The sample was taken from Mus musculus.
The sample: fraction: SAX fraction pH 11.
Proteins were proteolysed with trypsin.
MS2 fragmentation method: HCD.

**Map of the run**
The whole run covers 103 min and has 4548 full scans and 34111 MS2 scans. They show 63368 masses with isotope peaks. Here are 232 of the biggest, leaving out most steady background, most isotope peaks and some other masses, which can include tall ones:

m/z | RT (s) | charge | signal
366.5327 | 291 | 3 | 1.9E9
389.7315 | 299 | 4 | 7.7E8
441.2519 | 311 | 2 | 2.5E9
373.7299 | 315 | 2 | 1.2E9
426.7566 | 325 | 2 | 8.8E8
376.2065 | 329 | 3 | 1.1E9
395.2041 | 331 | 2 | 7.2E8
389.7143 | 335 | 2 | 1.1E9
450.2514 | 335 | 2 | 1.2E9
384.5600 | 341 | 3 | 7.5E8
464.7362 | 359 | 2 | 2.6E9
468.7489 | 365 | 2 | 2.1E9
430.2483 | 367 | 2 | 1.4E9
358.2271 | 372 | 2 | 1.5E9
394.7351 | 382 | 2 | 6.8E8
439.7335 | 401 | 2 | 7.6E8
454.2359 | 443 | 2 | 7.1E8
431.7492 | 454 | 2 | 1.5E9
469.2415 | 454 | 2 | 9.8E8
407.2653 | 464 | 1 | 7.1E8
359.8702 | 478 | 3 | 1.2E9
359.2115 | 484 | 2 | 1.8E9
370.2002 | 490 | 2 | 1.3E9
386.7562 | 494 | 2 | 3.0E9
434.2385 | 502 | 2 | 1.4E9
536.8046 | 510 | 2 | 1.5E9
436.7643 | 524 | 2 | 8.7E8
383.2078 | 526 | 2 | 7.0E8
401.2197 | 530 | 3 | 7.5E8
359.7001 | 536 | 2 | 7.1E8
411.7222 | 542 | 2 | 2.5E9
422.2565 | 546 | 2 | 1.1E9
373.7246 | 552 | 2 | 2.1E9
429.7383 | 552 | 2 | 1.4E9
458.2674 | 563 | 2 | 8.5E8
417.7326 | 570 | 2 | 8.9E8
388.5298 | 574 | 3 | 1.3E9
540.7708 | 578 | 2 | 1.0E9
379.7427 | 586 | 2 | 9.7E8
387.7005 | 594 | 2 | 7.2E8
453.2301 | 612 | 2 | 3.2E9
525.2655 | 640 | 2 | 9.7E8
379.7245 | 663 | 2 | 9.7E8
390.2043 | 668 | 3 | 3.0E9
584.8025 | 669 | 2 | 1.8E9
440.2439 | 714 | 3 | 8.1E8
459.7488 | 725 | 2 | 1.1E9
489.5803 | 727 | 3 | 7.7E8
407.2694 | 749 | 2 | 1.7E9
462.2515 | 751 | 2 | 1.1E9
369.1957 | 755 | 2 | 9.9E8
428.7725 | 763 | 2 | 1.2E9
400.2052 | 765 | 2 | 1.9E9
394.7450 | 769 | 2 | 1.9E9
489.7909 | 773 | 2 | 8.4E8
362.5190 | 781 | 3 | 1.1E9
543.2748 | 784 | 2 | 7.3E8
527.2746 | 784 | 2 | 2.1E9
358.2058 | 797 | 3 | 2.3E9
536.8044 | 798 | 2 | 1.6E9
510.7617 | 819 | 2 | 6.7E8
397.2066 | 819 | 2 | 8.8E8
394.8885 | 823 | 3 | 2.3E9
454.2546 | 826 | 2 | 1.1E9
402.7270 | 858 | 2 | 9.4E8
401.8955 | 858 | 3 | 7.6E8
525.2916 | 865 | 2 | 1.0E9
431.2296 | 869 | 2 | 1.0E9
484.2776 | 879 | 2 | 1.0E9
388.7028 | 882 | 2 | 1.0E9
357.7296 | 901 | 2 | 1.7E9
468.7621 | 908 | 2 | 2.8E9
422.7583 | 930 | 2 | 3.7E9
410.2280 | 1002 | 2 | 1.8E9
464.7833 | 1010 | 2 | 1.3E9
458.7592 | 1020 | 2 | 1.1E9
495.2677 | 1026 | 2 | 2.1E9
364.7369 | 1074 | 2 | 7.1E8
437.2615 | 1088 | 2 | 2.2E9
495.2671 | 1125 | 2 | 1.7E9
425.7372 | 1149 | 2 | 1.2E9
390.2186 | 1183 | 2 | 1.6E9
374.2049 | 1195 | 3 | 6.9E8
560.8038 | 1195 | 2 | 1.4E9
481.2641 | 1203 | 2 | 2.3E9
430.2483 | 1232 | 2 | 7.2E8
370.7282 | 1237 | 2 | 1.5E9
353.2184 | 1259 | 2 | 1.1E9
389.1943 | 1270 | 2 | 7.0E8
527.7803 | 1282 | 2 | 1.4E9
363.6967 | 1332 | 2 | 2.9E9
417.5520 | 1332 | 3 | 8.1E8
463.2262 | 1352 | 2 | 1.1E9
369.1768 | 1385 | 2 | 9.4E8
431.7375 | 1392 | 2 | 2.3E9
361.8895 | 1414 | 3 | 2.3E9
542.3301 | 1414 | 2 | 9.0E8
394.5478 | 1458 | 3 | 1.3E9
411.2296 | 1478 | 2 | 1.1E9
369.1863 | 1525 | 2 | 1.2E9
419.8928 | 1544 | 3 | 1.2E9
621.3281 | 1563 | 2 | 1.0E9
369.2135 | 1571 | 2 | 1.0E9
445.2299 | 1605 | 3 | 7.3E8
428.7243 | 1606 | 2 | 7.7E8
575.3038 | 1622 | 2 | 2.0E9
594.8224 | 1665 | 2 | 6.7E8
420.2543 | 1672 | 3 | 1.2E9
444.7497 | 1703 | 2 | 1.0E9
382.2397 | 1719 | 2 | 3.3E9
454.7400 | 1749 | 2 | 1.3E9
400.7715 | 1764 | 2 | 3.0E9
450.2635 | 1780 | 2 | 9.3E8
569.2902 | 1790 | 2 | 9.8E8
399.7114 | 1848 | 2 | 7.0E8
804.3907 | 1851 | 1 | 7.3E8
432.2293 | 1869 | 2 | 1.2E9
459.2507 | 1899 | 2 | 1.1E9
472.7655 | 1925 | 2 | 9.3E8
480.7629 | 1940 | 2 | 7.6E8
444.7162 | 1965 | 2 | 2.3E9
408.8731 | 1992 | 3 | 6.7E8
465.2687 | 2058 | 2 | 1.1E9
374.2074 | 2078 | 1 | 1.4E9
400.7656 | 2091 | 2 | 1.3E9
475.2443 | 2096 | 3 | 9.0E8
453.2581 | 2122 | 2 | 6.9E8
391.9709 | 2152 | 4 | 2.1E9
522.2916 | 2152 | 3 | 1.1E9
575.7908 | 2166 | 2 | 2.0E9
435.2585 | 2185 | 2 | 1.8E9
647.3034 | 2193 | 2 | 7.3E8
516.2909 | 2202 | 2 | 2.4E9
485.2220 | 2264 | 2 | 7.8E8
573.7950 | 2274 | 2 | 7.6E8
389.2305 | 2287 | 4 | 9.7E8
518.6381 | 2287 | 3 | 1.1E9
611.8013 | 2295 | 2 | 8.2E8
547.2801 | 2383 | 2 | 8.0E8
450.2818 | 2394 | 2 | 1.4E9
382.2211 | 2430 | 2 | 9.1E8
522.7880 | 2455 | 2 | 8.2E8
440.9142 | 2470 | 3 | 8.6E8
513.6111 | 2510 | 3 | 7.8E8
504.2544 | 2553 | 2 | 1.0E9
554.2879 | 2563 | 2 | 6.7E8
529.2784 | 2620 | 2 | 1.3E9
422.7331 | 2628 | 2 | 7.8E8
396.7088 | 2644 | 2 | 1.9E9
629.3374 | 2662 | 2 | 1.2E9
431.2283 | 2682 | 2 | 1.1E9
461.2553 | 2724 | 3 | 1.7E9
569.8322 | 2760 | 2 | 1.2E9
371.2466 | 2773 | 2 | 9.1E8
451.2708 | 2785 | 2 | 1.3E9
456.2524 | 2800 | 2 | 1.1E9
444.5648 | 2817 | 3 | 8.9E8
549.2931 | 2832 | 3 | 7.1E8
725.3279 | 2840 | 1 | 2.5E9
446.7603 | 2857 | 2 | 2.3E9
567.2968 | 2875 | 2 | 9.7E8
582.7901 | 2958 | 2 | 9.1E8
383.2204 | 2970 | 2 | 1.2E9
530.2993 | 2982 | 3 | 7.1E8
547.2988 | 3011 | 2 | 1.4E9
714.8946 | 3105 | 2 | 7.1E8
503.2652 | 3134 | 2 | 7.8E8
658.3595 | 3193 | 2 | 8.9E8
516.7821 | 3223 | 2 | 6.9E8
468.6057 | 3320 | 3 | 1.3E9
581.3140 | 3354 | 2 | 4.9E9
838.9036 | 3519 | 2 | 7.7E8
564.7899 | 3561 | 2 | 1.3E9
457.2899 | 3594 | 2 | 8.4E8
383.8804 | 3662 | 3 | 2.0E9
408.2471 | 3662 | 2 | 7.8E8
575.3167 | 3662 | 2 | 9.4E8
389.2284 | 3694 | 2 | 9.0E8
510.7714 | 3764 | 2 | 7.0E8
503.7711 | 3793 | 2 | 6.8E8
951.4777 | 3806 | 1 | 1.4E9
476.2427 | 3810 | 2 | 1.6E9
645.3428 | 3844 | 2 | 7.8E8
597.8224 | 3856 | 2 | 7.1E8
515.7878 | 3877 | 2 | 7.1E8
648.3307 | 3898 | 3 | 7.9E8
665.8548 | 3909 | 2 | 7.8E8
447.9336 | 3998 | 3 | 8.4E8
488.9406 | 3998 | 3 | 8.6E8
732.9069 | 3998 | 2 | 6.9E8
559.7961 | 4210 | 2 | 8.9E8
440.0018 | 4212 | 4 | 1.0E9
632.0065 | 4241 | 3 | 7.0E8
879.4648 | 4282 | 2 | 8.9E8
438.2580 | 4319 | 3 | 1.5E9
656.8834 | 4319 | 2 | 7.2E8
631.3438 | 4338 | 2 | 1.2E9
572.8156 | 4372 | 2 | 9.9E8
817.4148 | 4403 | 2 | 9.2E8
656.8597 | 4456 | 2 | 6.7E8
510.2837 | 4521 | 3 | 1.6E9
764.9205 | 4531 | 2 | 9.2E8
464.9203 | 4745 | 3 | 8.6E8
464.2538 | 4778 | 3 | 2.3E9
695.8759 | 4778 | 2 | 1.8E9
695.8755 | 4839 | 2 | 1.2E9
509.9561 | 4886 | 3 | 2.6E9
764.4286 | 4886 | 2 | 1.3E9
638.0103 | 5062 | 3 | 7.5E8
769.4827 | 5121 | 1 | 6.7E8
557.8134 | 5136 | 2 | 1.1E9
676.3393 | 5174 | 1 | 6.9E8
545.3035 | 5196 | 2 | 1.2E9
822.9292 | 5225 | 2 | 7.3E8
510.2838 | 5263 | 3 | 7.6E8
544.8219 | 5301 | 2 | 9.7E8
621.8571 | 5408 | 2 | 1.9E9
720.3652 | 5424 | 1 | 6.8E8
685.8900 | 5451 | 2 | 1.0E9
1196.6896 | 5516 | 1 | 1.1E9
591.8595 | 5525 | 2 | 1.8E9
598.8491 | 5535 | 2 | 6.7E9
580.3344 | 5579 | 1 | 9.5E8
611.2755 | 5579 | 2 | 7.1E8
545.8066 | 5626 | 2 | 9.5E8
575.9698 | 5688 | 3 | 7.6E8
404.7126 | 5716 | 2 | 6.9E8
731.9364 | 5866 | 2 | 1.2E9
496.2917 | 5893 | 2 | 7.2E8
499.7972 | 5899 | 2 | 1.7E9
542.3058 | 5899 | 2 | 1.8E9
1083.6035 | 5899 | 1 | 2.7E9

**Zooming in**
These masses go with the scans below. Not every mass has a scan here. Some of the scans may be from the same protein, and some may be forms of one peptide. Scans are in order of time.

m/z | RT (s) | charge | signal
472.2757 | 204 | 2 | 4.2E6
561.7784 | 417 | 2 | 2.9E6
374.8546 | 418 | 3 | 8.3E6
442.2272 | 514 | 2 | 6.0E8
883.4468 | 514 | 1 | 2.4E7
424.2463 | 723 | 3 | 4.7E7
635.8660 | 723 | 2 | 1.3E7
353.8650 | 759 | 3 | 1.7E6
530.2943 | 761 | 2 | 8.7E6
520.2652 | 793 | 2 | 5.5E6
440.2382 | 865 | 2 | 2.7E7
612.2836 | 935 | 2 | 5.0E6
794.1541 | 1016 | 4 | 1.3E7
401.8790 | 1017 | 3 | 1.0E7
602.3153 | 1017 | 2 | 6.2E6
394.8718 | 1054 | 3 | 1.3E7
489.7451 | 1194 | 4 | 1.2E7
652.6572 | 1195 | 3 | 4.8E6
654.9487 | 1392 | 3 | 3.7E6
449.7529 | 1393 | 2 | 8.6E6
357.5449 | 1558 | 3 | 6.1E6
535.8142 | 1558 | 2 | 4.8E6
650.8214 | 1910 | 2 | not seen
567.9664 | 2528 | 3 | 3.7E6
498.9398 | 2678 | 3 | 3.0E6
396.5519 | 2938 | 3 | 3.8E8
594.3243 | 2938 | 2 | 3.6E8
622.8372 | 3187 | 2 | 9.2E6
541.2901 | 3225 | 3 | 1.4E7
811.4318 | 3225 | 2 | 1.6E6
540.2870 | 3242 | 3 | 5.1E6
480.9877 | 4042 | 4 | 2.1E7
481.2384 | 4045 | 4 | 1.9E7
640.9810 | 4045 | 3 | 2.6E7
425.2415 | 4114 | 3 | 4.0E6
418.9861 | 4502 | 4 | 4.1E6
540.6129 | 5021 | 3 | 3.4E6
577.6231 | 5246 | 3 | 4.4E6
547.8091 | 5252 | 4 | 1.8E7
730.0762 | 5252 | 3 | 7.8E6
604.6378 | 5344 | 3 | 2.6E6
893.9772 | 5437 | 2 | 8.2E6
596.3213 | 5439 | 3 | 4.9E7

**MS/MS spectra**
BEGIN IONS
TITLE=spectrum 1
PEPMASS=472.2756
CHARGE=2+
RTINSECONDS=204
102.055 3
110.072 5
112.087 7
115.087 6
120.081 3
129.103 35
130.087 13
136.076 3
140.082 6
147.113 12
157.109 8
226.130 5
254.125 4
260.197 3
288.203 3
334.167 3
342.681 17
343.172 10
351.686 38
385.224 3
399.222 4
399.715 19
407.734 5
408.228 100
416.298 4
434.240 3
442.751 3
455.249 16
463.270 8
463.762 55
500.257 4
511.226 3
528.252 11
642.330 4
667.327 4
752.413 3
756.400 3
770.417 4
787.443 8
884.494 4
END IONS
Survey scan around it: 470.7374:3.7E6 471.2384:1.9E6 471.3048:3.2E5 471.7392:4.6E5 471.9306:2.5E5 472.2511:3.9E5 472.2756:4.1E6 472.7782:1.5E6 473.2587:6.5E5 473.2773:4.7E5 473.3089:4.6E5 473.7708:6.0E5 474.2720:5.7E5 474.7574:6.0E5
Peak assignments: {"y1": 147.113, "y2": 260.197, "y3": 416.298, "y6": 787.443, "b4": 528.252, "b5++": 342.681, "b6++": 399.222, "y1-H2O": 129.103, "y1-NH3": 130.087, "y6-NH3": 770.417, "b2-NH3": 254.125, "b4-NH3": 511.226, "b5-NH3": 667.327, "b5-NH3++": 334.167, "a4": 500.257, "prec-H2O++": 463.270, "prec-NH3++": 463.762, "imm(E)": 102.055, "imm(R-NH3)": 112.087}
Top hit: RNQERLK
P(correct): 99%
Protein: Putative RNA-binding protein Luc7-like 2 (Luc7l2, Q7TNC4) (or a close relative)

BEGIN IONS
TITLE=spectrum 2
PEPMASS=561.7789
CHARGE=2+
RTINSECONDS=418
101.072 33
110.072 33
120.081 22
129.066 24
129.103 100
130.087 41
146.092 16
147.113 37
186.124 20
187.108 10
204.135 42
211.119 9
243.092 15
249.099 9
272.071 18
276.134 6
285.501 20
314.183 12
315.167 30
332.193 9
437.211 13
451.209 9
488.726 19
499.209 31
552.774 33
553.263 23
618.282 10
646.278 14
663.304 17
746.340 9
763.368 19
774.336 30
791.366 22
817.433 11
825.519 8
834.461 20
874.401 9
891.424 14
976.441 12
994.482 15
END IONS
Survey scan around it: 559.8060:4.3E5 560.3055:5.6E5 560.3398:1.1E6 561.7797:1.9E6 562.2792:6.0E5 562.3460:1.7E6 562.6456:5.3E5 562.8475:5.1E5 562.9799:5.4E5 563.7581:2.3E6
Peak assignments: {"y1": 147.113, "y2": 204.135, "y3": 332.193, "y7": 834.461, "y8": 994.482, "b5": 663.304, "b6": 791.366, "b8": 976.441, "b8++": 488.726, "y1-H2O": 129.103, "y1-NH3": 130.087, "y2-H2O": 186.124, "y2-NH3": 187.108, "y3-H2O": 314.183, "y3-NH3": 315.167, "y7-NH3": 817.433, "b2-NH3": 272.071, "b4-NH3": 499.209, "b5-NH3": 646.278, "b6-NH3": 774.336, "b7-H2O++": 451.209, "a1": 101.072, "a6": 763.368, "prec-H2O++": 552.774, "prec-NH3++": 553.263, "FQ internal": 276.134, "imm(F)": 120.081}
Top hit: QC[+57.0215]ARFQQGK
P(correct): 99%
Protein: E3 ubiquitin-protein ligase RNF213 (Rnf213, E9Q555)

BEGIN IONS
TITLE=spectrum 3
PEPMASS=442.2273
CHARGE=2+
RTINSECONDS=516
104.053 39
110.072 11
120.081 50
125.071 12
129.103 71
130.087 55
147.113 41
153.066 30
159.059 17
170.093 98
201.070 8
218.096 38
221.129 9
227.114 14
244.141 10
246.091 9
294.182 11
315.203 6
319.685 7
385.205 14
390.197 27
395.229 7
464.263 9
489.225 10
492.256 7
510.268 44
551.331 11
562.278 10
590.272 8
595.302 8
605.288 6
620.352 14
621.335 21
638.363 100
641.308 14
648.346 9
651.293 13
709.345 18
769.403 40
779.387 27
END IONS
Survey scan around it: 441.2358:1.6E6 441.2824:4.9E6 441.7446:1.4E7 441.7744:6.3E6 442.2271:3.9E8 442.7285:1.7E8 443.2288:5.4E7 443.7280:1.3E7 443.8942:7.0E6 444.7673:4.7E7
Peak assignments: {"y1": 147.113, "y2": 294.182, "y3": 395.229, "y4": 551.331, "y5": 638.363, "y5++": 319.685, "y6": 769.403, "y6++": 385.205, "b2": 246.091, "b4": 489.225, "b5": 590.272, "y1-H2O": 129.103, "y1-NH3": 130.087, "y5-H2O": 620.352, "y5-NH3": 621.335, "a2": 218.096, "a5": 562.278, "SR internal": 244.141, "SRTF internal": 492.256, "imm(M)": 104.053, "imm(F)": 120.081}
Top hit: NMSRTFK
P(correct): 99%
Protein: Bifunctional epoxide hydrolase 2 (Ephx2, P34914)

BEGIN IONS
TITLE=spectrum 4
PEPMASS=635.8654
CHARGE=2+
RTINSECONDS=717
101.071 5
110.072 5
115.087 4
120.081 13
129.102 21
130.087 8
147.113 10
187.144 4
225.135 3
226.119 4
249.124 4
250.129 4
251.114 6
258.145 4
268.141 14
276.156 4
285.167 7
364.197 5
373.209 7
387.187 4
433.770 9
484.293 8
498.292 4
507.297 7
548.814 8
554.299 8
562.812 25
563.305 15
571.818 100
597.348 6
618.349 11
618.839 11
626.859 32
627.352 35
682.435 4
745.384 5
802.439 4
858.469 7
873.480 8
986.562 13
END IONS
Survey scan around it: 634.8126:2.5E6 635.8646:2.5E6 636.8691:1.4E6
Peak assignments: {"y1": 147.113, "y2": 276.156, "y6": 802.439, "y7": 873.480, "y8": 986.562, "b2": 285.167, "b5": 597.348, "b7++": 433.770, "b8++": 498.292, "b9++": 562.812, "y1-H2O": 129.102, "y1-NH3": 130.087, "y2-H2O": 258.145, "y3-H2O": 387.187, "b2-NH3": 268.141, "b9-NH3++": 554.299, "a1": 101.071, "prec-H2O++": 626.859, "prec-NH3++": 627.352}
Top hit: QRLAQIREEK
P(correct): 99%
Protein: Cytoplasmic dynein 1 intermediate chain 2 (Dync1i2, O88487) (or a close relative)

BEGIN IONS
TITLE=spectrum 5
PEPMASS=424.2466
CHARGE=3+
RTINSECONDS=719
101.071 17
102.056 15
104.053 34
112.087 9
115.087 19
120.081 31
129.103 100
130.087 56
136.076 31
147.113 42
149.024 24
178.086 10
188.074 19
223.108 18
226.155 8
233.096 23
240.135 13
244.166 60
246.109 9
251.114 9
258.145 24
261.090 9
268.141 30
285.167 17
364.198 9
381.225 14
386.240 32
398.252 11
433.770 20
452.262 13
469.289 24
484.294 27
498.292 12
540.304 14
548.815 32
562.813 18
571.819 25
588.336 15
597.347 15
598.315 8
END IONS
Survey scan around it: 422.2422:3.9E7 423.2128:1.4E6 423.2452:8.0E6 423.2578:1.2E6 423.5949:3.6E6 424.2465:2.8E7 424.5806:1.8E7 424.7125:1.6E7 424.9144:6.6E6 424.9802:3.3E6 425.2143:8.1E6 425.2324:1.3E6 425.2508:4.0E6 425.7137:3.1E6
Same neutral mass as scan 4, in a different charge state and at about the same time. Recurring here: that scan's b2, b5, b7++, b8++, b9++ and y1.
Peak assignments: {"y1": 147.113, "b2": 285.167, "b3": 398.252, "b4": 469.289, "b5": 597.347, "b7++": 433.770, "b8++": 498.292, "b9++": 562.813, "y1-H2O": 129.103, "y1-NH3": 130.087, "y2-H2O": 258.145, "b2-NH3": 268.141, "b3-NH3": 381.225, "b4-NH3": 452.262, "a1": 101.071, "imm(E)": 102.056, "imm(R-NH3)": 112.087}
Top hit: QRLAQIREEK
P(correct): 99%
Protein: Cytoplasmic dynein 1 intermediate chain 2 (Dync1i2, O88487) (or a close relative)

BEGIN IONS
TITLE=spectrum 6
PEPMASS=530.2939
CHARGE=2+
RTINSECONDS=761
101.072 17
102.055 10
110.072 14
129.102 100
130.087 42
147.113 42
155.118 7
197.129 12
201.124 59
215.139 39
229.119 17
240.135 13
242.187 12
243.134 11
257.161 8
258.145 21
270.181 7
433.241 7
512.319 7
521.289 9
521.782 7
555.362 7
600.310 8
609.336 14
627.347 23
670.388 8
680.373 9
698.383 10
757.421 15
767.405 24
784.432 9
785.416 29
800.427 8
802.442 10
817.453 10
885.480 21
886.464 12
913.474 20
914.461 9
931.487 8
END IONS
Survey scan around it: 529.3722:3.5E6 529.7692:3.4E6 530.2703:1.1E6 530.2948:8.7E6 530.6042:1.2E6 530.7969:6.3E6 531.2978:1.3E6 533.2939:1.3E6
Peak assignments: {"y1": 147.113, "y4": 433.241, "y7": 817.453, "b2": 243.134, "b4": 512.319, "b5": 627.347, "b6": 698.383, "b7": 785.416, "b8": 913.474, "y1-H2O": 129.102, "y1-NH3": 130.087, "y2-H2O": 257.161, "y2-NH3": 258.145, "y7-NH3": 800.427, "b5-H2O": 609.336, "b6-H2O": 680.373, "b7-H2O": 767.405, "a1": 102.055, "a2": 215.139, "a6": 670.388, "a7": 757.421, "a8": 885.480, "prec-H2O++": 521.289, "prec-NH3++": 521.782, "imm(Q)": 101.072}
Top hit: ELLRDASQK
P(correct): 99%
Protein: E3 ubiquitin-protein ligase RNF213 (Rnf213, E9Q555)

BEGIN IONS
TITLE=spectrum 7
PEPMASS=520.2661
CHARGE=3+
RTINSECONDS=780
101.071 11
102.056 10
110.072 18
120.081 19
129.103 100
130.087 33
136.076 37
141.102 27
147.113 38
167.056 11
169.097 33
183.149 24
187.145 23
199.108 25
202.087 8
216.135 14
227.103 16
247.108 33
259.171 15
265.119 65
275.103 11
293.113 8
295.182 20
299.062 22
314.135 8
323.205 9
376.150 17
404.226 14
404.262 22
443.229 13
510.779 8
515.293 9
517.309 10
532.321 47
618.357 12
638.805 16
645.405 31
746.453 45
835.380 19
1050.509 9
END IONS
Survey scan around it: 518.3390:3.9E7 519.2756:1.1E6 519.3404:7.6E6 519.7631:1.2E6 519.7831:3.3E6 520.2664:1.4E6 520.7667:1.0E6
Peak assignments: {"y1": 147.113, "y8": 835.380, "y10": 1050.509, "y12++": 638.805, "b2": 169.097, "y1-H2O": 129.103, "y1-NH3": 130.087, "y4-H2O": 443.229, "a2": 141.102, "PES internal": 314.135, "imm(Q)": 101.071, "imm(E)": 102.056}
Top hit: APLPESKGETSGQEK picked at isotope +1
P(correct): 90%
Protein: E3 ubiquitin-protein ligase RNF213 (Rnf213, E9Q555)

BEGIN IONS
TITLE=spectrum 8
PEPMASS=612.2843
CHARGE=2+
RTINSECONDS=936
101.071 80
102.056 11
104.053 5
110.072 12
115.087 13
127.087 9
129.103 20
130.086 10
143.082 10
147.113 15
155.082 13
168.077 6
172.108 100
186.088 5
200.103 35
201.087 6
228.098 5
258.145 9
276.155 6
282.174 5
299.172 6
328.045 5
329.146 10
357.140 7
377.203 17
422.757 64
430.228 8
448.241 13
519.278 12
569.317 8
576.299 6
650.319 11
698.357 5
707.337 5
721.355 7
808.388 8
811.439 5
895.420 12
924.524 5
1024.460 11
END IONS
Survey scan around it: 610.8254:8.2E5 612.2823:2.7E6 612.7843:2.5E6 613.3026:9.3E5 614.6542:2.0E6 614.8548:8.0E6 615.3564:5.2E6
Peak assignments: {"y1": 147.113, "y2": 276.155, "y3": 377.203, "y4": 448.241, "y5": 519.278, "y6": 650.319, "y7": 721.355, "y8": 808.388, "y9": 895.420, "y10": 1024.460, "b2": 200.103, "b3": 329.146, "y1-H2O": 129.103, "y1-NH3": 130.086, "y2-H2O": 258.145, "y4-H2O": 430.228, "a1": 101.071, "a2": 172.108, "AA-CO internal": 115.087, "AA internal": 143.082, "AE internal": 201.087, "imm(E)": 102.056, "imm(M)": 104.053}
Top hit: [+57.0215]-AAESSAMAATEK
P(correct): 70%
Protein: NADH dehydrogenase [ubiquinone] 1 alpha subcomplex subunit 7 (Ndufa7, Q9Z1P6), if the peptide is right

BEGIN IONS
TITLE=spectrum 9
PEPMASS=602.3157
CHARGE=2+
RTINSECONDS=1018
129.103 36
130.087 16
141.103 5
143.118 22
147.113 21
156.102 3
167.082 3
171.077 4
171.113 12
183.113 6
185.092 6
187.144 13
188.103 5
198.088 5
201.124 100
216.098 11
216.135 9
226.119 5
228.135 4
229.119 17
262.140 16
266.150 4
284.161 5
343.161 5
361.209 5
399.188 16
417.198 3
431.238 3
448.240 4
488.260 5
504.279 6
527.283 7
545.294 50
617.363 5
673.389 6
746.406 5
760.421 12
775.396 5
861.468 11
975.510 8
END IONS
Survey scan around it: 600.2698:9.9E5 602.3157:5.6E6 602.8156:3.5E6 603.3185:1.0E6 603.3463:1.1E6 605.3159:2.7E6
Peak assignments: {"y1": 147.113, "y2": 262.140, "y3": 361.209, "y4": 448.240, "y5": 545.294, "y6": 673.389, "y7": 760.421, "y8": 861.468, "y8++": 431.238, "y9": 975.510, "y9++": 488.260, "b2": 229.119, "b3": 343.161, "y1-H2O": 129.103, "y1-NH3": 130.087, "y5-H2O": 527.283, "a2": 201.124, "PS-H2O internal": 167.082, "PS internal": 185.092, "NT-CO internal": 188.103, "NT-H2O internal": 198.088, "NT internal": 216.098, "SK internal": 216.135, "LN internal": 228.135, "PSV-H2O internal": 266.150, "PSV internal": 284.161, "PSVD internal": 399.188}
Top hit: DLNTSKPSVDK
P(correct): 99%
Protein: E3 ubiquitin-protein ligase RNF213 (Rnf213, E9Q555)

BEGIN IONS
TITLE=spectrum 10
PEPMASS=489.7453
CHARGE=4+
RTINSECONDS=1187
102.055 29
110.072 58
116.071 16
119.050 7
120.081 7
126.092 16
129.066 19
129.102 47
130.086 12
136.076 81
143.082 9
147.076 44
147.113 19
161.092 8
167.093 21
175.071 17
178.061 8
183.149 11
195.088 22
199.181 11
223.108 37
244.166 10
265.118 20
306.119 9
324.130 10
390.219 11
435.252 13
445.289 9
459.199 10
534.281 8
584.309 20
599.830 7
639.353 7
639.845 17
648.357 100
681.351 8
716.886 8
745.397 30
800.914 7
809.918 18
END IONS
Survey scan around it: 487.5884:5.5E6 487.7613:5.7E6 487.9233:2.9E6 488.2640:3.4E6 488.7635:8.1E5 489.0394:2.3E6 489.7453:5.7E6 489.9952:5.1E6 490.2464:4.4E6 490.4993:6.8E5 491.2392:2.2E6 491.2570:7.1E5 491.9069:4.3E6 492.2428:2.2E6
Peak assignments: {"y1": 147.113, "y2": 244.166, "y7++": 435.252, "y10++": 599.830, "y11++": 648.357, "y12++": 716.886, "y13++": 745.397, "y14++": 809.918, "b2": 175.071, "y1-H2O": 129.102, "y1-NH3": 130.086, "y9-H2O++": 534.281, "y11-H2O++": 639.353, "y11-NH3++": 639.845, "y14-H2O++": 800.914, "a2": 147.076, "GH-CO internal": 167.093, "GH internal": 195.088, "EGH-H2O internal": 306.119, "EGH internal": 324.130, "imm(E)": 102.055, "imm(H)": 110.072, "imm(Y)": 136.076}
Top hit: SSYEGHPLSEERRPSPK
P(correct): 99%
Protein: Secretogranin-1 (Chgb, P16014)

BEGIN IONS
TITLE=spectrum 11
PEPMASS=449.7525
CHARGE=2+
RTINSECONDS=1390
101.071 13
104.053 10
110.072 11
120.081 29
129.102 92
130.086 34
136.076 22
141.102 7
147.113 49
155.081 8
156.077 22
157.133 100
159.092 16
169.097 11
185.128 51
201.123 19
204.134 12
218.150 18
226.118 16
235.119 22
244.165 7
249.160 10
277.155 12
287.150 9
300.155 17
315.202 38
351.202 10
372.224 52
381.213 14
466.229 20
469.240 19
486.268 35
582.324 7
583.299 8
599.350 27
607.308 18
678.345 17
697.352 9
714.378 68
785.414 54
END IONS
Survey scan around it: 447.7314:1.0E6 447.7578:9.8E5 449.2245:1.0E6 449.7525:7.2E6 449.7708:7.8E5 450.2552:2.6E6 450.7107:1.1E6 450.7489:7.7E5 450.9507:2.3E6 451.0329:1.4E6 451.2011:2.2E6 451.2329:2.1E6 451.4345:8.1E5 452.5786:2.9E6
Peak assignments: {"y1": 147.113, "y2": 218.150, "y3": 315.202, "y4": 372.224, "y5": 486.268, "y6": 599.350, "y7": 714.378, "y8": 785.414, "b2": 185.128, "b3": 300.155, "y1-H2O": 129.102, "y1-NH3": 130.086, "y2-NH3": 201.123, "y5-NH3": 469.240, "y6-NH3": 582.324, "y7-NH3": 697.352, "a2": 157.133, "PA-CO internal": 141.102, "GP internal": 155.081, "PA internal": 169.097, "GPA internal": 226.118}
Top hit: LADINGPAK
P(correct): 99%
Protein: cGMP-inhibited 3',5'-cyclic phosphodiesterase 3A (Pde3a, Q9Z0X4) (or a close relative)

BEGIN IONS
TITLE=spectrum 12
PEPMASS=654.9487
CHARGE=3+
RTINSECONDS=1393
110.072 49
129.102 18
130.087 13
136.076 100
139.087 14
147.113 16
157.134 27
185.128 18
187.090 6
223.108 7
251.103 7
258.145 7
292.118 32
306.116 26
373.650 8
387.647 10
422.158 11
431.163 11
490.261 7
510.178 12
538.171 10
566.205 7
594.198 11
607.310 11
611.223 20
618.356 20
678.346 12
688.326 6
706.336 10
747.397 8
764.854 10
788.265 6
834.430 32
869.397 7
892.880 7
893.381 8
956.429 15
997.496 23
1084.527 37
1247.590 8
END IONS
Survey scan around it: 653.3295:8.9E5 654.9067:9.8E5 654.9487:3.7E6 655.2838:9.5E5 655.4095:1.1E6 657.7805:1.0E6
Peak assignments: -
Top hit: no peptide assigned

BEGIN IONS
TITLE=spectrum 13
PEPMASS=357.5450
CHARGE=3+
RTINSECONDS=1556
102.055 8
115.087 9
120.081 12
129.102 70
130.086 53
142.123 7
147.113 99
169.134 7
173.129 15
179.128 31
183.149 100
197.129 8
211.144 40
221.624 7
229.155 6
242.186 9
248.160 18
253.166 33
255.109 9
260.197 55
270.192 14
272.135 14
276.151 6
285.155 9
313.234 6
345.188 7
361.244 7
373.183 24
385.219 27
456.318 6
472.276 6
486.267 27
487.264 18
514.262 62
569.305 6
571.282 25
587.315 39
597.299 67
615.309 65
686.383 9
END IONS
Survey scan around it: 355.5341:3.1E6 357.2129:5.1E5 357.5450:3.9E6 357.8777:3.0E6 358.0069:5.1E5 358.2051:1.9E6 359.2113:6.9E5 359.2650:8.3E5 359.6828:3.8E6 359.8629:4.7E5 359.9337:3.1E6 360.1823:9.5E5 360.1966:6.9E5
Peak assignments: {"y1": 147.113, "y2": 260.197, "y3++": 179.128, "y4": 456.318, "b2": 270.192, "b3": 385.219, "b4": 514.262, "b5": 615.309, "y1-H2O": 129.102, "y1-NH3": 130.086, "y2-H2O": 242.186, "b2-NH3": 253.166, "b5-H2O": 597.299, "a4": 486.267, "a5": 587.315, "VP-CO internal": 169.134, "PL-CO internal": 183.149, "VP internal": 197.129, "PL internal": 211.144, "RD internal": 272.135, "imm(E)": 102.055}
Top hit: LRDETVPLK
P(correct): 99%
Protein: E3 ubiquitin-protein ligase RNF213 (Rnf213, E9Q555)

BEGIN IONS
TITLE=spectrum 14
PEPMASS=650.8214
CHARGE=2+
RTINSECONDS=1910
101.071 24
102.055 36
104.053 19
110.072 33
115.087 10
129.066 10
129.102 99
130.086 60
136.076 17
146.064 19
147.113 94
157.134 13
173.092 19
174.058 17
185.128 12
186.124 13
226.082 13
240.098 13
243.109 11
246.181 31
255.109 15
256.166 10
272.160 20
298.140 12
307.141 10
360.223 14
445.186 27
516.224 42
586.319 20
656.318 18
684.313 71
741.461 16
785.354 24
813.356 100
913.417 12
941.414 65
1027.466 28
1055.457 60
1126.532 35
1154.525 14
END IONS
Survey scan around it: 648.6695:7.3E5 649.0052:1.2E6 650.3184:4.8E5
Peak assignments: {"y1": 147.113, "y2": 246.181, "y3": 360.223, "b1": 174.058, "b3": 445.186, "b4": 516.224, "b5++": 307.141, "b6": 684.313, "b7": 813.356, "b8": 941.414, "b9": 1055.457, "b10": 1154.525, "y1-H2O": 129.102, "y1-NH3": 130.086, "b5-H2O++": 298.140, "a1": 146.064, "a6": 656.318, "a8": 913.417, "a9": 1027.466, "a10": 1126.532, "QN internal": 243.109, "imm(Q)": 101.071, "imm(E)": 102.055, "imm(M)": 104.053}
Top hit: [+42.0106]-MDRAPAEQNVK
P(correct): 99%
Protein: Selenocysteine insertion sequence-binding protein 2-like (Secisbp2l, Q6A098)

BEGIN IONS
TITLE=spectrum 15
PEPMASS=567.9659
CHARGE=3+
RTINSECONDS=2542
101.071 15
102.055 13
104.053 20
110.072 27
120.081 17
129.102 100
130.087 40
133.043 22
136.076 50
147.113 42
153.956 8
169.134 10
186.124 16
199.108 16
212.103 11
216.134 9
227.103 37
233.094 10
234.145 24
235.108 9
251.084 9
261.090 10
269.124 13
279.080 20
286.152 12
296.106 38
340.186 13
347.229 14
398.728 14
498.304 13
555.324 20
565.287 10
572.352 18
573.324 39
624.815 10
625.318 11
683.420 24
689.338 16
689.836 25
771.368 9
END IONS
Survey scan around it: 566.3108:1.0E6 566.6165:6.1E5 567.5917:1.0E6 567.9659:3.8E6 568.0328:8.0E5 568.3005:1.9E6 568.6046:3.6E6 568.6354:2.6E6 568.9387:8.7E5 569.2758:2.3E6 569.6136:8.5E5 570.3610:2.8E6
Peak assignments: {"y1": 147.113, "y2": 234.145, "y3": 347.229, "y5": 573.324, "b2": 286.152, "b4": 498.304, "b5": 555.324, "b6": 683.420, "b10++": 565.287, "y1-H2O": 129.102, "y1-NH3": 130.087, "y2-H2O": 216.134, "b2-NH3": 269.124, "b7-H2O++": 398.728, "a1": 102.055, "PEL internal": 340.186, "imm(M)": 104.053}
Top hit: ERIVGKMEADPELSK
P(correct): 99%
Protein: U5 small nuclear ribonucleoprotein 200 kDa helicase (Snrnp200, Q6P4T2)

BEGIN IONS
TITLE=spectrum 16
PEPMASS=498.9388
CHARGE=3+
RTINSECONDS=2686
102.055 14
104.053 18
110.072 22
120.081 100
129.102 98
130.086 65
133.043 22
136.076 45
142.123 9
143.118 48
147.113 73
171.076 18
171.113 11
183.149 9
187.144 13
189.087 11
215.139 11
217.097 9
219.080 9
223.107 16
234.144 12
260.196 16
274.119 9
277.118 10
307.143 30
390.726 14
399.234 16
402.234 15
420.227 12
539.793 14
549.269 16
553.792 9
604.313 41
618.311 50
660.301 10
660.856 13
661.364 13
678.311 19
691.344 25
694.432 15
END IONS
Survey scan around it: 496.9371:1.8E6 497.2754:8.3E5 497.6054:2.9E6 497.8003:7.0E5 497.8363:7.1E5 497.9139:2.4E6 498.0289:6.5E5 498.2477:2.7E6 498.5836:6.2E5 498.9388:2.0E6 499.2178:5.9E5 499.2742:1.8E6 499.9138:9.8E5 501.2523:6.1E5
Peak assignments: {"y1": 147.113, "y2": 260.196, "b3": 399.234, "b6++": 390.726, "b8++": 553.792, "b9++": 618.311, "y1-H2O": 129.102, "y1-NH3": 130.086, "y8-H2O++": 539.793, "y9-H2O++": 604.313, "y10-H2O++": 660.856, "imm(E)": 102.055, "imm(Y)": 136.076}
Top hit: RIEPQRYYELK
P(correct): 80%
Protein: Smad nuclear-interacting protein 1 (Snip1, Q8BIZ6), if the peptide is right

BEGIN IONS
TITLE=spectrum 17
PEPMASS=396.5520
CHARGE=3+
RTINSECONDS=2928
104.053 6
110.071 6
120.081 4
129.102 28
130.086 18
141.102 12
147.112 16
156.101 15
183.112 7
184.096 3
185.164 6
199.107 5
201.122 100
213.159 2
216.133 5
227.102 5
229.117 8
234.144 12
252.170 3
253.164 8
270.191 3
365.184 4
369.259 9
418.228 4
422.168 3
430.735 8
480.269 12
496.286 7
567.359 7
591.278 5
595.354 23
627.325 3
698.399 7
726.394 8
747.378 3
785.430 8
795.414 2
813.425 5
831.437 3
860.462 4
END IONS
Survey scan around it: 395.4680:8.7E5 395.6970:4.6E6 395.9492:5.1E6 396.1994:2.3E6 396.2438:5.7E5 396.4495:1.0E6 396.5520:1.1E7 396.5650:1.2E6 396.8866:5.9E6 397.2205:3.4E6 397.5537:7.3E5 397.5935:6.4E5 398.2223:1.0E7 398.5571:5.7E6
Peak assignments: {"y1": 147.112, "y2": 234.144, "y3": 365.184, "y5": 591.278, "y6": 747.378, "y7": 860.462, "y7++": 430.735, "y8++": 480.269, "b2": 229.117, "y1-H2O": 129.102, "y1-NH3": 130.086, "y2-H2O": 216.133, "a2": 201.122, "IV-CO internal": 185.164, "PE-CO internal": 199.107, "IV internal": 213.159, "PE internal": 227.102, "LR internal": 270.191, "VLR internal": 369.259, "LRPE internal": 496.286, "imm(M)": 104.053}
Top hit: DIVLRPEMSK
P(correct): 99%
Protein: Bifunctional epoxide hydrolase 2 (Ephx2, P34914)

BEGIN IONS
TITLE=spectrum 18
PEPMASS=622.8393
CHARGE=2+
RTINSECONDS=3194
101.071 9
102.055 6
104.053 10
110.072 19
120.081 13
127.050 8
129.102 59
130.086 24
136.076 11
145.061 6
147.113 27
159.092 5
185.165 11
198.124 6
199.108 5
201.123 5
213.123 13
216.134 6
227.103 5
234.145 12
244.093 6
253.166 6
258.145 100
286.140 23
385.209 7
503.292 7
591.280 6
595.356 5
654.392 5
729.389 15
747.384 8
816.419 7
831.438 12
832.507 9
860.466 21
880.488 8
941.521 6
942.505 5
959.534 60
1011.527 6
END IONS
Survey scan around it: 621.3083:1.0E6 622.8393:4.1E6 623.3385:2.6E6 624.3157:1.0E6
Compared with scan 17, this peptide measures about 57.03 Da heavier. Shared peaks include that scan's y1, y2, y5, y6 and y7. Shifted by that mass: that scan's b2 to 286.140.
Peak assignments: {"y1": 147.113, "y2": 234.145, "y5": 591.280, "y6": 747.384, "y7": 860.466, "y8": 959.534, "b2": 286.140, "b3": 385.209, "b5": 654.392, "b7": 880.488, "b8": 1011.527, "y1-H2O": 129.102, "y1-NH3": 130.086, "y2-H2O": 216.134, "y8-H2O": 941.521, "y8-NH3": 942.505, "a1": 145.061, "a2": 258.145, "PE-CO internal": 199.108, "PE internal": 227.103, "imm(E)": 102.055, "imm(M)": 104.053}
Top hit: [+57.0215]-DIVLRPEMSK
P(correct): 65%
Lower-ranked matches: D[+57.0215]IVLRPEMSK [5%]
Too few site-determining ions to place the modification firmly.
Protein: Bifunctional epoxide hydrolase 2 (Ephx2, P34914), if the peptide is right

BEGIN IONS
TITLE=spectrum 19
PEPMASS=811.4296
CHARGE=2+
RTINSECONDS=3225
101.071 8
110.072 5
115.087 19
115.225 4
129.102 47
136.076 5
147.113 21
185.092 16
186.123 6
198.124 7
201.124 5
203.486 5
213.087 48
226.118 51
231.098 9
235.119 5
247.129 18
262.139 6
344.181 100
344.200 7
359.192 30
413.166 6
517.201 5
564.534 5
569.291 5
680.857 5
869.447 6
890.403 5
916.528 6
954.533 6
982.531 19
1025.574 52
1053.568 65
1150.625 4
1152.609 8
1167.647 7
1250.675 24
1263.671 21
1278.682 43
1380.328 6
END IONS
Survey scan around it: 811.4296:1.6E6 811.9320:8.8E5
Peak assignments: {"y2": 247.129, "y3": 344.181, "y5": 569.291, "b2": 186.123, "b8": 869.447, "b9": 982.531, "b10": 1053.568, "b11": 1150.625, "b12": 1278.682, "a9": 954.533, "a10": 1025.574, "imm(Q)": 101.071}
Top hit: GKPRAEETLAPQPDL
P(correct): 99%
Protein: cGMP-inhibited 3',5'-cyclic phosphodiesterase 3A (Pde3a, Q9Z0X4)

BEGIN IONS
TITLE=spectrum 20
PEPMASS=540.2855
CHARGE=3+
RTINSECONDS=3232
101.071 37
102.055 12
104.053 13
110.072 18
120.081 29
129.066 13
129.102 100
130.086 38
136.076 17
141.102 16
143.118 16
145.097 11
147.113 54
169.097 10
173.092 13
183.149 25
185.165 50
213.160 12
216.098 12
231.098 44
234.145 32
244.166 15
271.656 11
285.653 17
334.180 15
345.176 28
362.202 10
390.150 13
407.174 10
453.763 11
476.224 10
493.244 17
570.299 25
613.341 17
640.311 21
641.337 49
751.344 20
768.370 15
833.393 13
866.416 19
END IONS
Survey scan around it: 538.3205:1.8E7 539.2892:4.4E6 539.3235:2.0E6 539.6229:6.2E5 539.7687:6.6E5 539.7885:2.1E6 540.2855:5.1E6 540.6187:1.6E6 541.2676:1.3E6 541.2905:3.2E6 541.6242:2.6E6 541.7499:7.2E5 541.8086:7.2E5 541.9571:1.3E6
Peak assignments: {"y1": 147.113, "y2": 234.145, "y3": 362.202, "y4": 493.244, "y5": 640.311, "y6": 768.370, "b2": 169.097, "b6": 641.337, "y1-H2O": 129.102, "y1-NH3": 130.086, "y3-NH3": 345.176, "y3-NH3++": 173.092, "y6-NH3": 751.344, "a2": 141.102, "a6": 613.341, "SQ internal": 216.098, "QFM internal": 407.174, "PTRSQ internal": 570.299, "imm(Q)": 101.071, "imm(M)": 104.053, "imm(F)": 120.081}
Top hit: APTRSQPLQFMQSK
P(correct): 99%
Protein: E3 ubiquitin-protein ligase RNF213 (Rnf213, E9Q555)

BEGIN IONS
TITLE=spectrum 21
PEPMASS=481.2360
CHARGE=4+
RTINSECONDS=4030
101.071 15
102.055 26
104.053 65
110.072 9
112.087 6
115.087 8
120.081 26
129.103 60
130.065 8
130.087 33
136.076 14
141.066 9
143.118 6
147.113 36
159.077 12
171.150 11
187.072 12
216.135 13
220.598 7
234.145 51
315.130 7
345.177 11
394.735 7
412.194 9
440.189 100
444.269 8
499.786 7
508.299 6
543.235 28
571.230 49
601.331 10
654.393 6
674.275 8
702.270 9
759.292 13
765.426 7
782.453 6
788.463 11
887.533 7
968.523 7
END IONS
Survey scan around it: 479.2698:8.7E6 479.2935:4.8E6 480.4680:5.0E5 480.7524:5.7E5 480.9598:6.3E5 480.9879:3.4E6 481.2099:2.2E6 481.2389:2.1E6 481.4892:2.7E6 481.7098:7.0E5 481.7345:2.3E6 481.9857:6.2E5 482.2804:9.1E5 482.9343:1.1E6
Peak assignments: {"y1": 147.113, "y2": 234.145, "y7": 788.463, "y7++": 394.735, "y8": 887.533, "y8++": 444.269, "y9++": 508.299, "y11++": 601.331, "b2": 187.072, "y1-H2O": 129.103, "y1-NH3": 130.087, "y2-H2O": 216.135, "y3-H2O": 345.177, "y9-NH3++": 499.786, "b4-H2O": 440.189, "b4-H2O++": 220.598, "b5-H2O": 571.230, "b6-H2O": 702.270, "b7-H2O": 759.292, "a1": 102.055, "a2": 159.077, "GEQ internal": 315.130, "imm(Q)": 101.071, "imm(M)": 104.053, "imm(R-NH3)": 112.087}
Top hit: EGDRMMGEQVARVVESK picked at isotope +1
P(correct): 90%
Protein: Prostaglandin reductase 1 (Ptgr1, Q91YR9)

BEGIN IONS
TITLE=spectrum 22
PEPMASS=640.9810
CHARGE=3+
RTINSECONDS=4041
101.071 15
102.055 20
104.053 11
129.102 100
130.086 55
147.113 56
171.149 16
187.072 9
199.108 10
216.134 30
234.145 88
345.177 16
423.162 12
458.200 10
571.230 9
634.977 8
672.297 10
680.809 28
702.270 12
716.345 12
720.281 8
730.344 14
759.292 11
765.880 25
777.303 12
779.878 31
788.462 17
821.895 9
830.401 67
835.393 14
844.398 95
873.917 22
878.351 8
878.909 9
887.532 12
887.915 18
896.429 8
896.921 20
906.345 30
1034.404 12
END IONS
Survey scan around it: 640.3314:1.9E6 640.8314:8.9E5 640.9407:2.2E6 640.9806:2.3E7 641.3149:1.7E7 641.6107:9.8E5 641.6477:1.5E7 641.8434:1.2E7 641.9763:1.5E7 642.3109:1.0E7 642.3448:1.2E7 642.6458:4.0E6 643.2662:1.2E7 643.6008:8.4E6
Peak assignments: {"y1": 147.113, "y2": 234.145, "y7": 788.462, "y8": 887.532, "b2": 187.072, "b4": 458.200, "b6": 720.281, "b7": 777.303, "b8": 906.345, "b9": 1034.404, "b12++": 680.809, "b13++": 730.344, "b14++": 779.878, "b15++": 844.398, "b16++": 887.915, "y1-H2O": 129.102, "y1-NH3": 130.086, "y2-H2O": 216.134, "y3-H2O": 345.177, "b5-H2O": 571.230, "b6-H2O": 702.270, "b7-H2O": 759.292, "b12-NH3++": 672.297, "b15-H2O++": 835.393, "b16-H2O++": 878.909, "a1": 102.055, "a8": 878.351, "prec-H2O+++": 634.977, "imm(Q)": 101.071, "imm(M)": 104.053}
Top hit: EGDRMMGEQVARVVESK
P(correct): 99%
Protein: Prostaglandin reductase 1 (Ptgr1, Q91YR9)

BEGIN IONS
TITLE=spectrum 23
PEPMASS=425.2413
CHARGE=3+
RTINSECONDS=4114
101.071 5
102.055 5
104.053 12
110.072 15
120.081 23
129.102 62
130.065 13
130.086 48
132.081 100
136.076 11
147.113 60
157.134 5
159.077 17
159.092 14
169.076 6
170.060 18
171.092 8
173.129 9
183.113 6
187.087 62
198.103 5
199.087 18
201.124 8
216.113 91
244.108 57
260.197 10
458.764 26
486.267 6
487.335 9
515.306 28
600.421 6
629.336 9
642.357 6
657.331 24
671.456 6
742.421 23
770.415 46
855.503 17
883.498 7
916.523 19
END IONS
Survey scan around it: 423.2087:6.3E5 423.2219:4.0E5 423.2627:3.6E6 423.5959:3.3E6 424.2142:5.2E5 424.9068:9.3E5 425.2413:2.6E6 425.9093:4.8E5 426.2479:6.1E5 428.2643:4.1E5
Peak assignments: {"y1": 147.113, "y2": 260.197, "y8": 916.523, "y8++": 458.764, "y9++": 515.306, "b2": 244.108, "y1-H2O": 129.102, "y1-NH3": 130.086, "a2": 216.113, "ISER internal": 486.267, "imm(Q)": 101.071, "imm(E)": 102.055, "imm(W)": 159.092}
Top hit: GWISERVGQIK picked at isotope +1
P(correct): 85%
Protein: E3 ubiquitin-protein ligase RNF213 (Rnf213, E9Q555)

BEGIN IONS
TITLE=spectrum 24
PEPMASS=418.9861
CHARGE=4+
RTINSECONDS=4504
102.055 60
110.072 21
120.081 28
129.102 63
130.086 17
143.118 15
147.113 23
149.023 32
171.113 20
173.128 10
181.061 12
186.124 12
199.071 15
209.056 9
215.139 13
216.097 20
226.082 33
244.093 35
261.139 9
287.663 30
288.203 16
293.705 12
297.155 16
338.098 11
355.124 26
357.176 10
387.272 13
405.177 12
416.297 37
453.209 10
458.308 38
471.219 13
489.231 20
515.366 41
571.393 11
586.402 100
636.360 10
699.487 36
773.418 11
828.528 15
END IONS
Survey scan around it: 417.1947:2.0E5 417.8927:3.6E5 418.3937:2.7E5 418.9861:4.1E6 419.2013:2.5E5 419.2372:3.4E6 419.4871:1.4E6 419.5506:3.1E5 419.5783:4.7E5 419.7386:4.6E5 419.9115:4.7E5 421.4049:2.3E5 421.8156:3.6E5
Peak assignments: {"y1": 147.113, "y3": 416.297, "y4": 515.366, "y5": 586.402, "y5++": 293.705, "y6": 699.487, "y7": 828.528, "b2": 186.124, "b5": 489.231, "y1-H2O": 129.102, "y1-NH3": 130.086, "b3-H2O": 297.155, "b5-H2O": 471.219, "b7-H2O++": 357.176, "imm(E)": 102.055}
Top hit: GKESSIENEIAVLRK
P(correct): 99%
Protein: Calcium/calmodulin-dependent protein kinase type 1D (Camk1d, Q8BW96)

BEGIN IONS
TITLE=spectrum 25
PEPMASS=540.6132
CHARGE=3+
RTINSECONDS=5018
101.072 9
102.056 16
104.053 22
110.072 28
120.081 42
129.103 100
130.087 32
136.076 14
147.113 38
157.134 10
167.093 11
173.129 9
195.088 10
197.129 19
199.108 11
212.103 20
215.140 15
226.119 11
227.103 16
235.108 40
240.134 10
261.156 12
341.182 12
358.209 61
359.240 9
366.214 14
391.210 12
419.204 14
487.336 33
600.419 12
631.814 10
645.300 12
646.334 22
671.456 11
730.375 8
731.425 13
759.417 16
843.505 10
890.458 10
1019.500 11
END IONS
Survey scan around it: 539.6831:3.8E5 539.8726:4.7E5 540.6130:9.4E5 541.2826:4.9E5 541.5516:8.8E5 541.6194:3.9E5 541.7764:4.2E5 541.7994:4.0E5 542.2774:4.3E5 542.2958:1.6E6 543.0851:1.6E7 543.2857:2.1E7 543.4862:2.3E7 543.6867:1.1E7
Peak assignments: {"y1": 147.113, "y2": 261.156, "y3": 358.209, "y6": 730.375, "b5": 646.334, "b6": 759.417, "b7": 890.458, "b8": 1019.500, "b10++": 631.814, "y1-H2O": 129.103, "y1-NH3": 130.087, "y3-NH3": 341.182, "a2": 235.108, "a6": 731.425, "PN internal": 212.103, "imm(E)": 102.056, "imm(M)": 104.053, "imm(F)": 120.081}
Top hit: DFIRNLMEKDPNK
P(correct): 98%
Protein: Calcium/calmodulin-dependent protein kinase type 1D (Camk1d, Q8BW96)

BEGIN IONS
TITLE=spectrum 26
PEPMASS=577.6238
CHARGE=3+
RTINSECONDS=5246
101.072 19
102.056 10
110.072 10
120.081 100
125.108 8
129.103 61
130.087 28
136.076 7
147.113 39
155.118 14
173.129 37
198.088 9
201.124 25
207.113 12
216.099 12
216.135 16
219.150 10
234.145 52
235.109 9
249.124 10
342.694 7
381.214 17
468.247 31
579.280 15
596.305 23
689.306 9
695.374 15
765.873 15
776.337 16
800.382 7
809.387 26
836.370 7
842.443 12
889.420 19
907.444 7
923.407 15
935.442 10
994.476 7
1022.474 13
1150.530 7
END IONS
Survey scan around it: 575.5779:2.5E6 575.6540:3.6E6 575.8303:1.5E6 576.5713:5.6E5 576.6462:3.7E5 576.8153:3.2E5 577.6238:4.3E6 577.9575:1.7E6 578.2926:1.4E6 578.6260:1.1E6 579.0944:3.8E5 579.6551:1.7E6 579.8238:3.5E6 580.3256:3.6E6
Peak assignments: {"y1": 147.113, "y2": 234.145, "y3": 381.214, "y4": 468.247, "y5": 596.305, "y6": 695.374, "y7": 842.443, "y13++": 765.873, "y14++": 809.387, "b2": 201.124, "b8": 889.420, "y1-H2O": 129.103, "y1-NH3": 130.087, "y2-H2O": 216.135, "y5-NH3": 579.280, "y14-H2O++": 800.382, "a2": 173.129, "SQ-H2O internal": 198.088, "SF-CO internal": 207.113, "SQ internal": 216.099, "SF internal": 235.109, "imm(Q)": 101.072, "imm(E)": 102.056, "imm(F)": 120.081}
Top hit: LSSQRGMEFVQSFSK
P(correct): 99%
Protein: E3 ubiquitin-protein ligase RNF213 (Rnf213, E9Q555)

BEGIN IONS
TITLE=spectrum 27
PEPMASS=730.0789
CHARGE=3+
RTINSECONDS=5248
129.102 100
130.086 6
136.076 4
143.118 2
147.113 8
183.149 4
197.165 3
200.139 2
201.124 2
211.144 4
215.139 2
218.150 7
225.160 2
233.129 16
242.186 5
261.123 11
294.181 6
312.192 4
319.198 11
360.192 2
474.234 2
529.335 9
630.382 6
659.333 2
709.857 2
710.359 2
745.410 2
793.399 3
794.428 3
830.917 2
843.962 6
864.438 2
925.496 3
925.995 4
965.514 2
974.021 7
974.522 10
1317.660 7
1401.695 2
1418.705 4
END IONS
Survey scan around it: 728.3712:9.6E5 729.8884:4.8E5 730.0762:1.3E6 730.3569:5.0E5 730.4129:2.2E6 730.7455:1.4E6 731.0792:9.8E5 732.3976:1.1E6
Peak assignments: {"y1": 147.113, "y2": 218.150, "y3": 319.198, "y5": 529.335, "y6": 630.382, "y7": 745.410, "y15++": 794.428, "y16++": 843.962, "y17++": 925.496, "y18++": 974.021, "b2": 242.186, "y1-H2O": 129.102, "y1-NH3": 130.086, "y2-H2O": 200.139, "y2-NH3": 201.124, "y18-NH3++": 965.514, "b2-NH3": 225.160, "TPL-H2O internal": 294.181, "TPL internal": 312.192, "PYV internal": 360.192, "PYVN internal": 474.234, "PYVNYR internal": 793.399, "imm(Y)": 136.076, "y17++ iso1": 925.995, "y18++ iso1": 974.522}
Top hit: LKPYVNYRAPAGIDTPLTAK
P(correct): 99%
Protein: Large ribosomal subunit protein mL41 (Mrpl41, Q9CQN7)

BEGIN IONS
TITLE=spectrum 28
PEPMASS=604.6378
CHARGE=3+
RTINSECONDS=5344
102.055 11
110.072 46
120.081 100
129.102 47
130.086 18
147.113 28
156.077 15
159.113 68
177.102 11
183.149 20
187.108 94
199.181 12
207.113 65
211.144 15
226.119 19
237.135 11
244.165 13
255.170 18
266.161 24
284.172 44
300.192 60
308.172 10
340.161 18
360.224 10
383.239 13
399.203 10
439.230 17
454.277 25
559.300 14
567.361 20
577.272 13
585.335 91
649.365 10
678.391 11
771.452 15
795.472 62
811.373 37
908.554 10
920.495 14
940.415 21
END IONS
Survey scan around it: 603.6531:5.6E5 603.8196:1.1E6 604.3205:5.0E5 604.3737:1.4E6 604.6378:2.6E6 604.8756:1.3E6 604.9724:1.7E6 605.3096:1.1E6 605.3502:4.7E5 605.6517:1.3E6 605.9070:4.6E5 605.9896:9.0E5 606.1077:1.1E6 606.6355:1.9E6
Peak assignments: {"y1": 147.113, "y2": 284.172, "y3": 383.239, "y4": 454.277, "y5": 567.361, "y7": 771.452, "b7": 811.373, "b8": 940.415, "y1-H2O": 129.102, "y1-NH3": 130.086, "y2-H2O": 266.161, "b6-NH3++": 340.161, "a2": 207.113, "AVH internal": 308.172, "imm(E)": 102.055, "imm(H)": 110.072, "imm(F)": 120.081}
Top hit: SFFRASDETGFIAVHK
P(correct): 90%
Protein: Bifunctional epoxide hydrolase 2 (Ephx2, P34914)
Probably co-isolated: SVILPLPQNVK [z=2] - b2 187.108, b3 300.192, y3 360.224, y5 585.335, y7 795.472, y8 908.554

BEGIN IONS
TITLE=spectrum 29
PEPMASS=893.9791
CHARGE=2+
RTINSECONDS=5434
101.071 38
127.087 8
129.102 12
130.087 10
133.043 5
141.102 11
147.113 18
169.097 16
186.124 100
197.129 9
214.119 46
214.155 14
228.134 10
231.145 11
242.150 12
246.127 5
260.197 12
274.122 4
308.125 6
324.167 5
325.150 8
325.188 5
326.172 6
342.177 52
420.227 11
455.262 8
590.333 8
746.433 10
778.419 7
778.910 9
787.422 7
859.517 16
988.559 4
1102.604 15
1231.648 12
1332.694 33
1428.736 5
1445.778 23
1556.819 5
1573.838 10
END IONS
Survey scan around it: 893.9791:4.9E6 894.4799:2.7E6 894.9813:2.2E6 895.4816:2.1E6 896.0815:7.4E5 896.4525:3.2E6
Peak assignments: {"y1": 147.113, "y2": 260.197, "y3": 420.227, "y5": 590.333, "y6": 746.433, "y7": 859.517, "y8": 988.559, "y9": 1102.604, "y10": 1231.648, "y11": 1332.694, "y12": 1445.778, "y13": 1573.838, "y13++": 787.422, "b2": 214.119, "b3": 342.177, "b4": 455.262, "y1-H2O": 129.102, "y1-NH3": 130.087, "y13-NH3": 1556.819, "y13-H2O++": 778.419, "y13-NH3++": 778.910, "b3-H2O": 324.167, "b3-NH3": 325.150, "a2": 186.124, "QL-CO internal": 214.155, "VQ internal": 228.134, "QL internal": 242.150, "LC[+57.0215]-CO internal": 246.127, "LC[+57.0215] internal": 274.122, "imm(Q)": 101.071, "imm(C(cam))": 133.043}
Top hit: NVQLTENEIRGLC[+57.0215]LK
P(correct): 99%
Protein: Serine/threonine-protein phosphatase PP1-alpha catalytic subunit (Ppp1ca, P62137)

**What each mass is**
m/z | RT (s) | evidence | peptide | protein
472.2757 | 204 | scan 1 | RNQERLK | Luc7l2 (or a close relative)
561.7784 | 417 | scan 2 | QC[+57.0215]ARFQQGK | Rnf213
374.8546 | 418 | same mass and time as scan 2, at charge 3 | QC[+57.0215]ARFQQGK | Rnf213
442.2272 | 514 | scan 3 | NMSRTFK | Ephx2
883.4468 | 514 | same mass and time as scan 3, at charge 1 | NMSRTFK | Ephx2
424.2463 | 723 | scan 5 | QRLAQIREEK | Dync1i2 (or a close relative)
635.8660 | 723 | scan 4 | QRLAQIREEK | Dync1i2 (or a close relative)
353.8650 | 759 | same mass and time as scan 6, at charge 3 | ELLRDASQK | Rnf213
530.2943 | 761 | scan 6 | ELLRDASQK | Rnf213
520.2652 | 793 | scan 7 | APLPESKGETSGQEK picked at isotope +1 | Rnf213
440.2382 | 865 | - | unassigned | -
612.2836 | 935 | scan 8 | [+57.0215]-AAESSAMAATEK (uncertain) | Ndufa7, if the peptide is right
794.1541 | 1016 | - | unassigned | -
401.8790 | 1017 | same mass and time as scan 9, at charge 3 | DLNTSKPSVDK | Rnf213
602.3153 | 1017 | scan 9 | DLNTSKPSVDK | Rnf213
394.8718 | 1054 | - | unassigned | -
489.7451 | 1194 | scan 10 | SSYEGHPLSEERRPSPK | Chgb
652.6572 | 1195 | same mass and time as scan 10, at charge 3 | SSYEGHPLSEERRPSPK | Chgb
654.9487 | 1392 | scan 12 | unassigned | -
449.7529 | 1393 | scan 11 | LADINGPAK | Pde3a (or a close relative)
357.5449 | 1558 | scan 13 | LRDETVPLK | Rnf213
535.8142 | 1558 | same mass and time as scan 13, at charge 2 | LRDETVPLK | Rnf213
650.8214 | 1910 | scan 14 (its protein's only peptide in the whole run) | [+42.0106]-MDRAPAEQNVK | Secisbp2l (rests on one peptide)
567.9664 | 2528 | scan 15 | ERIVGKMEADPELSK | Snrnp200
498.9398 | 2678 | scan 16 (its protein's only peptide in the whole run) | RIEPQRYYELK (uncertain) | Snip1, if the peptide is right (rests on one peptide)
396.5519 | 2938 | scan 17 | DIVLRPEMSK | Ephx2
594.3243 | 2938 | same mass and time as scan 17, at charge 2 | DIVLRPEMSK | Ephx2
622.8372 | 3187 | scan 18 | [+57.0215]-DIVLRPEMSK (uncertain) | Ephx2, if the peptide is right
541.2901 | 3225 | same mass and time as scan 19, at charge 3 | GKPRAEETLAPQPDL | Pde3a
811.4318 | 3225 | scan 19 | GKPRAEETLAPQPDL | Pde3a
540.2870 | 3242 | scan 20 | APTRSQPLQFMQSK | Rnf213
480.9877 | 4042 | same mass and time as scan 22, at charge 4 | EGDRMMGEQVARVVESK | Ptgr1
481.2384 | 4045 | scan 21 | EGDRMMGEQVARVVESK picked at isotope +1 | Ptgr1
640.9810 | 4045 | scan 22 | EGDRMMGEQVARVVESK | Ptgr1
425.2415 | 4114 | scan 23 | GWISERVGQIK picked at isotope +1 | Rnf213
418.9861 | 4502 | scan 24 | GKESSIENEIAVLRK | Camk1d
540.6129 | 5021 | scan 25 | DFIRNLMEKDPNK | Camk1d
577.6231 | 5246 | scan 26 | LSSQRGMEFVQSFSK | Rnf213
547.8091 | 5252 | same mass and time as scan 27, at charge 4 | LKPYVNYRAPAGIDTPLTAK | Mrpl41
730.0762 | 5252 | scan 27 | LKPYVNYRAPAGIDTPLTAK | Mrpl41
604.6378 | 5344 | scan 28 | SFFRASDETGFIAVHK | Ephx2
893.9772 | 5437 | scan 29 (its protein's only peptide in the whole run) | NVQLTENEIRGLC[+57.0215]LK | Ppp1ca (rests on one peptide)
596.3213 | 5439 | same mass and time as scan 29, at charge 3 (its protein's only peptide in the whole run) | NVQLTENEIRGLC[+57.0215]LK | Ppp1ca (rests on one peptide)

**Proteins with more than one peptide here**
- Scans 2, 6, 7, 9, 13, 20, 23 and 26: 8 peptides of E3 ubiquitin-protein ligase RNF213 (Rnf213, E9Q555). These scans cover residues 192-202, 228-242, 707-720, 1297-1307, 1975-1983, 2785-2793, 4051-4059 and 4232-4246 of its 5148 residues.
- Scans 3, 17 and 28: 3 peptides of Bifunctional epoxide hydrolase 2 (Ephx2, P34914). These scans cover residues 398-420 and 495-504 of its 554 residues. Scan 18 may belong here too.
- Scans 11 and 19: 2 peptides of cGMP-inhibited 3',5'-cyclic phosphodiesterase 3A (Pde3a, Q9Z0X4). These scans cover residues 948-956 and 1127-1141 of its 1141 residues. 1 of the peptides could also come from a close relative.
- Scans 24 and 25: 2 peptides of Calcium/calmodulin-dependent protein kinase type 1D (Camk1d, Q8BW96). These scans cover residues 61-75 and 254-266 of its 385 residues.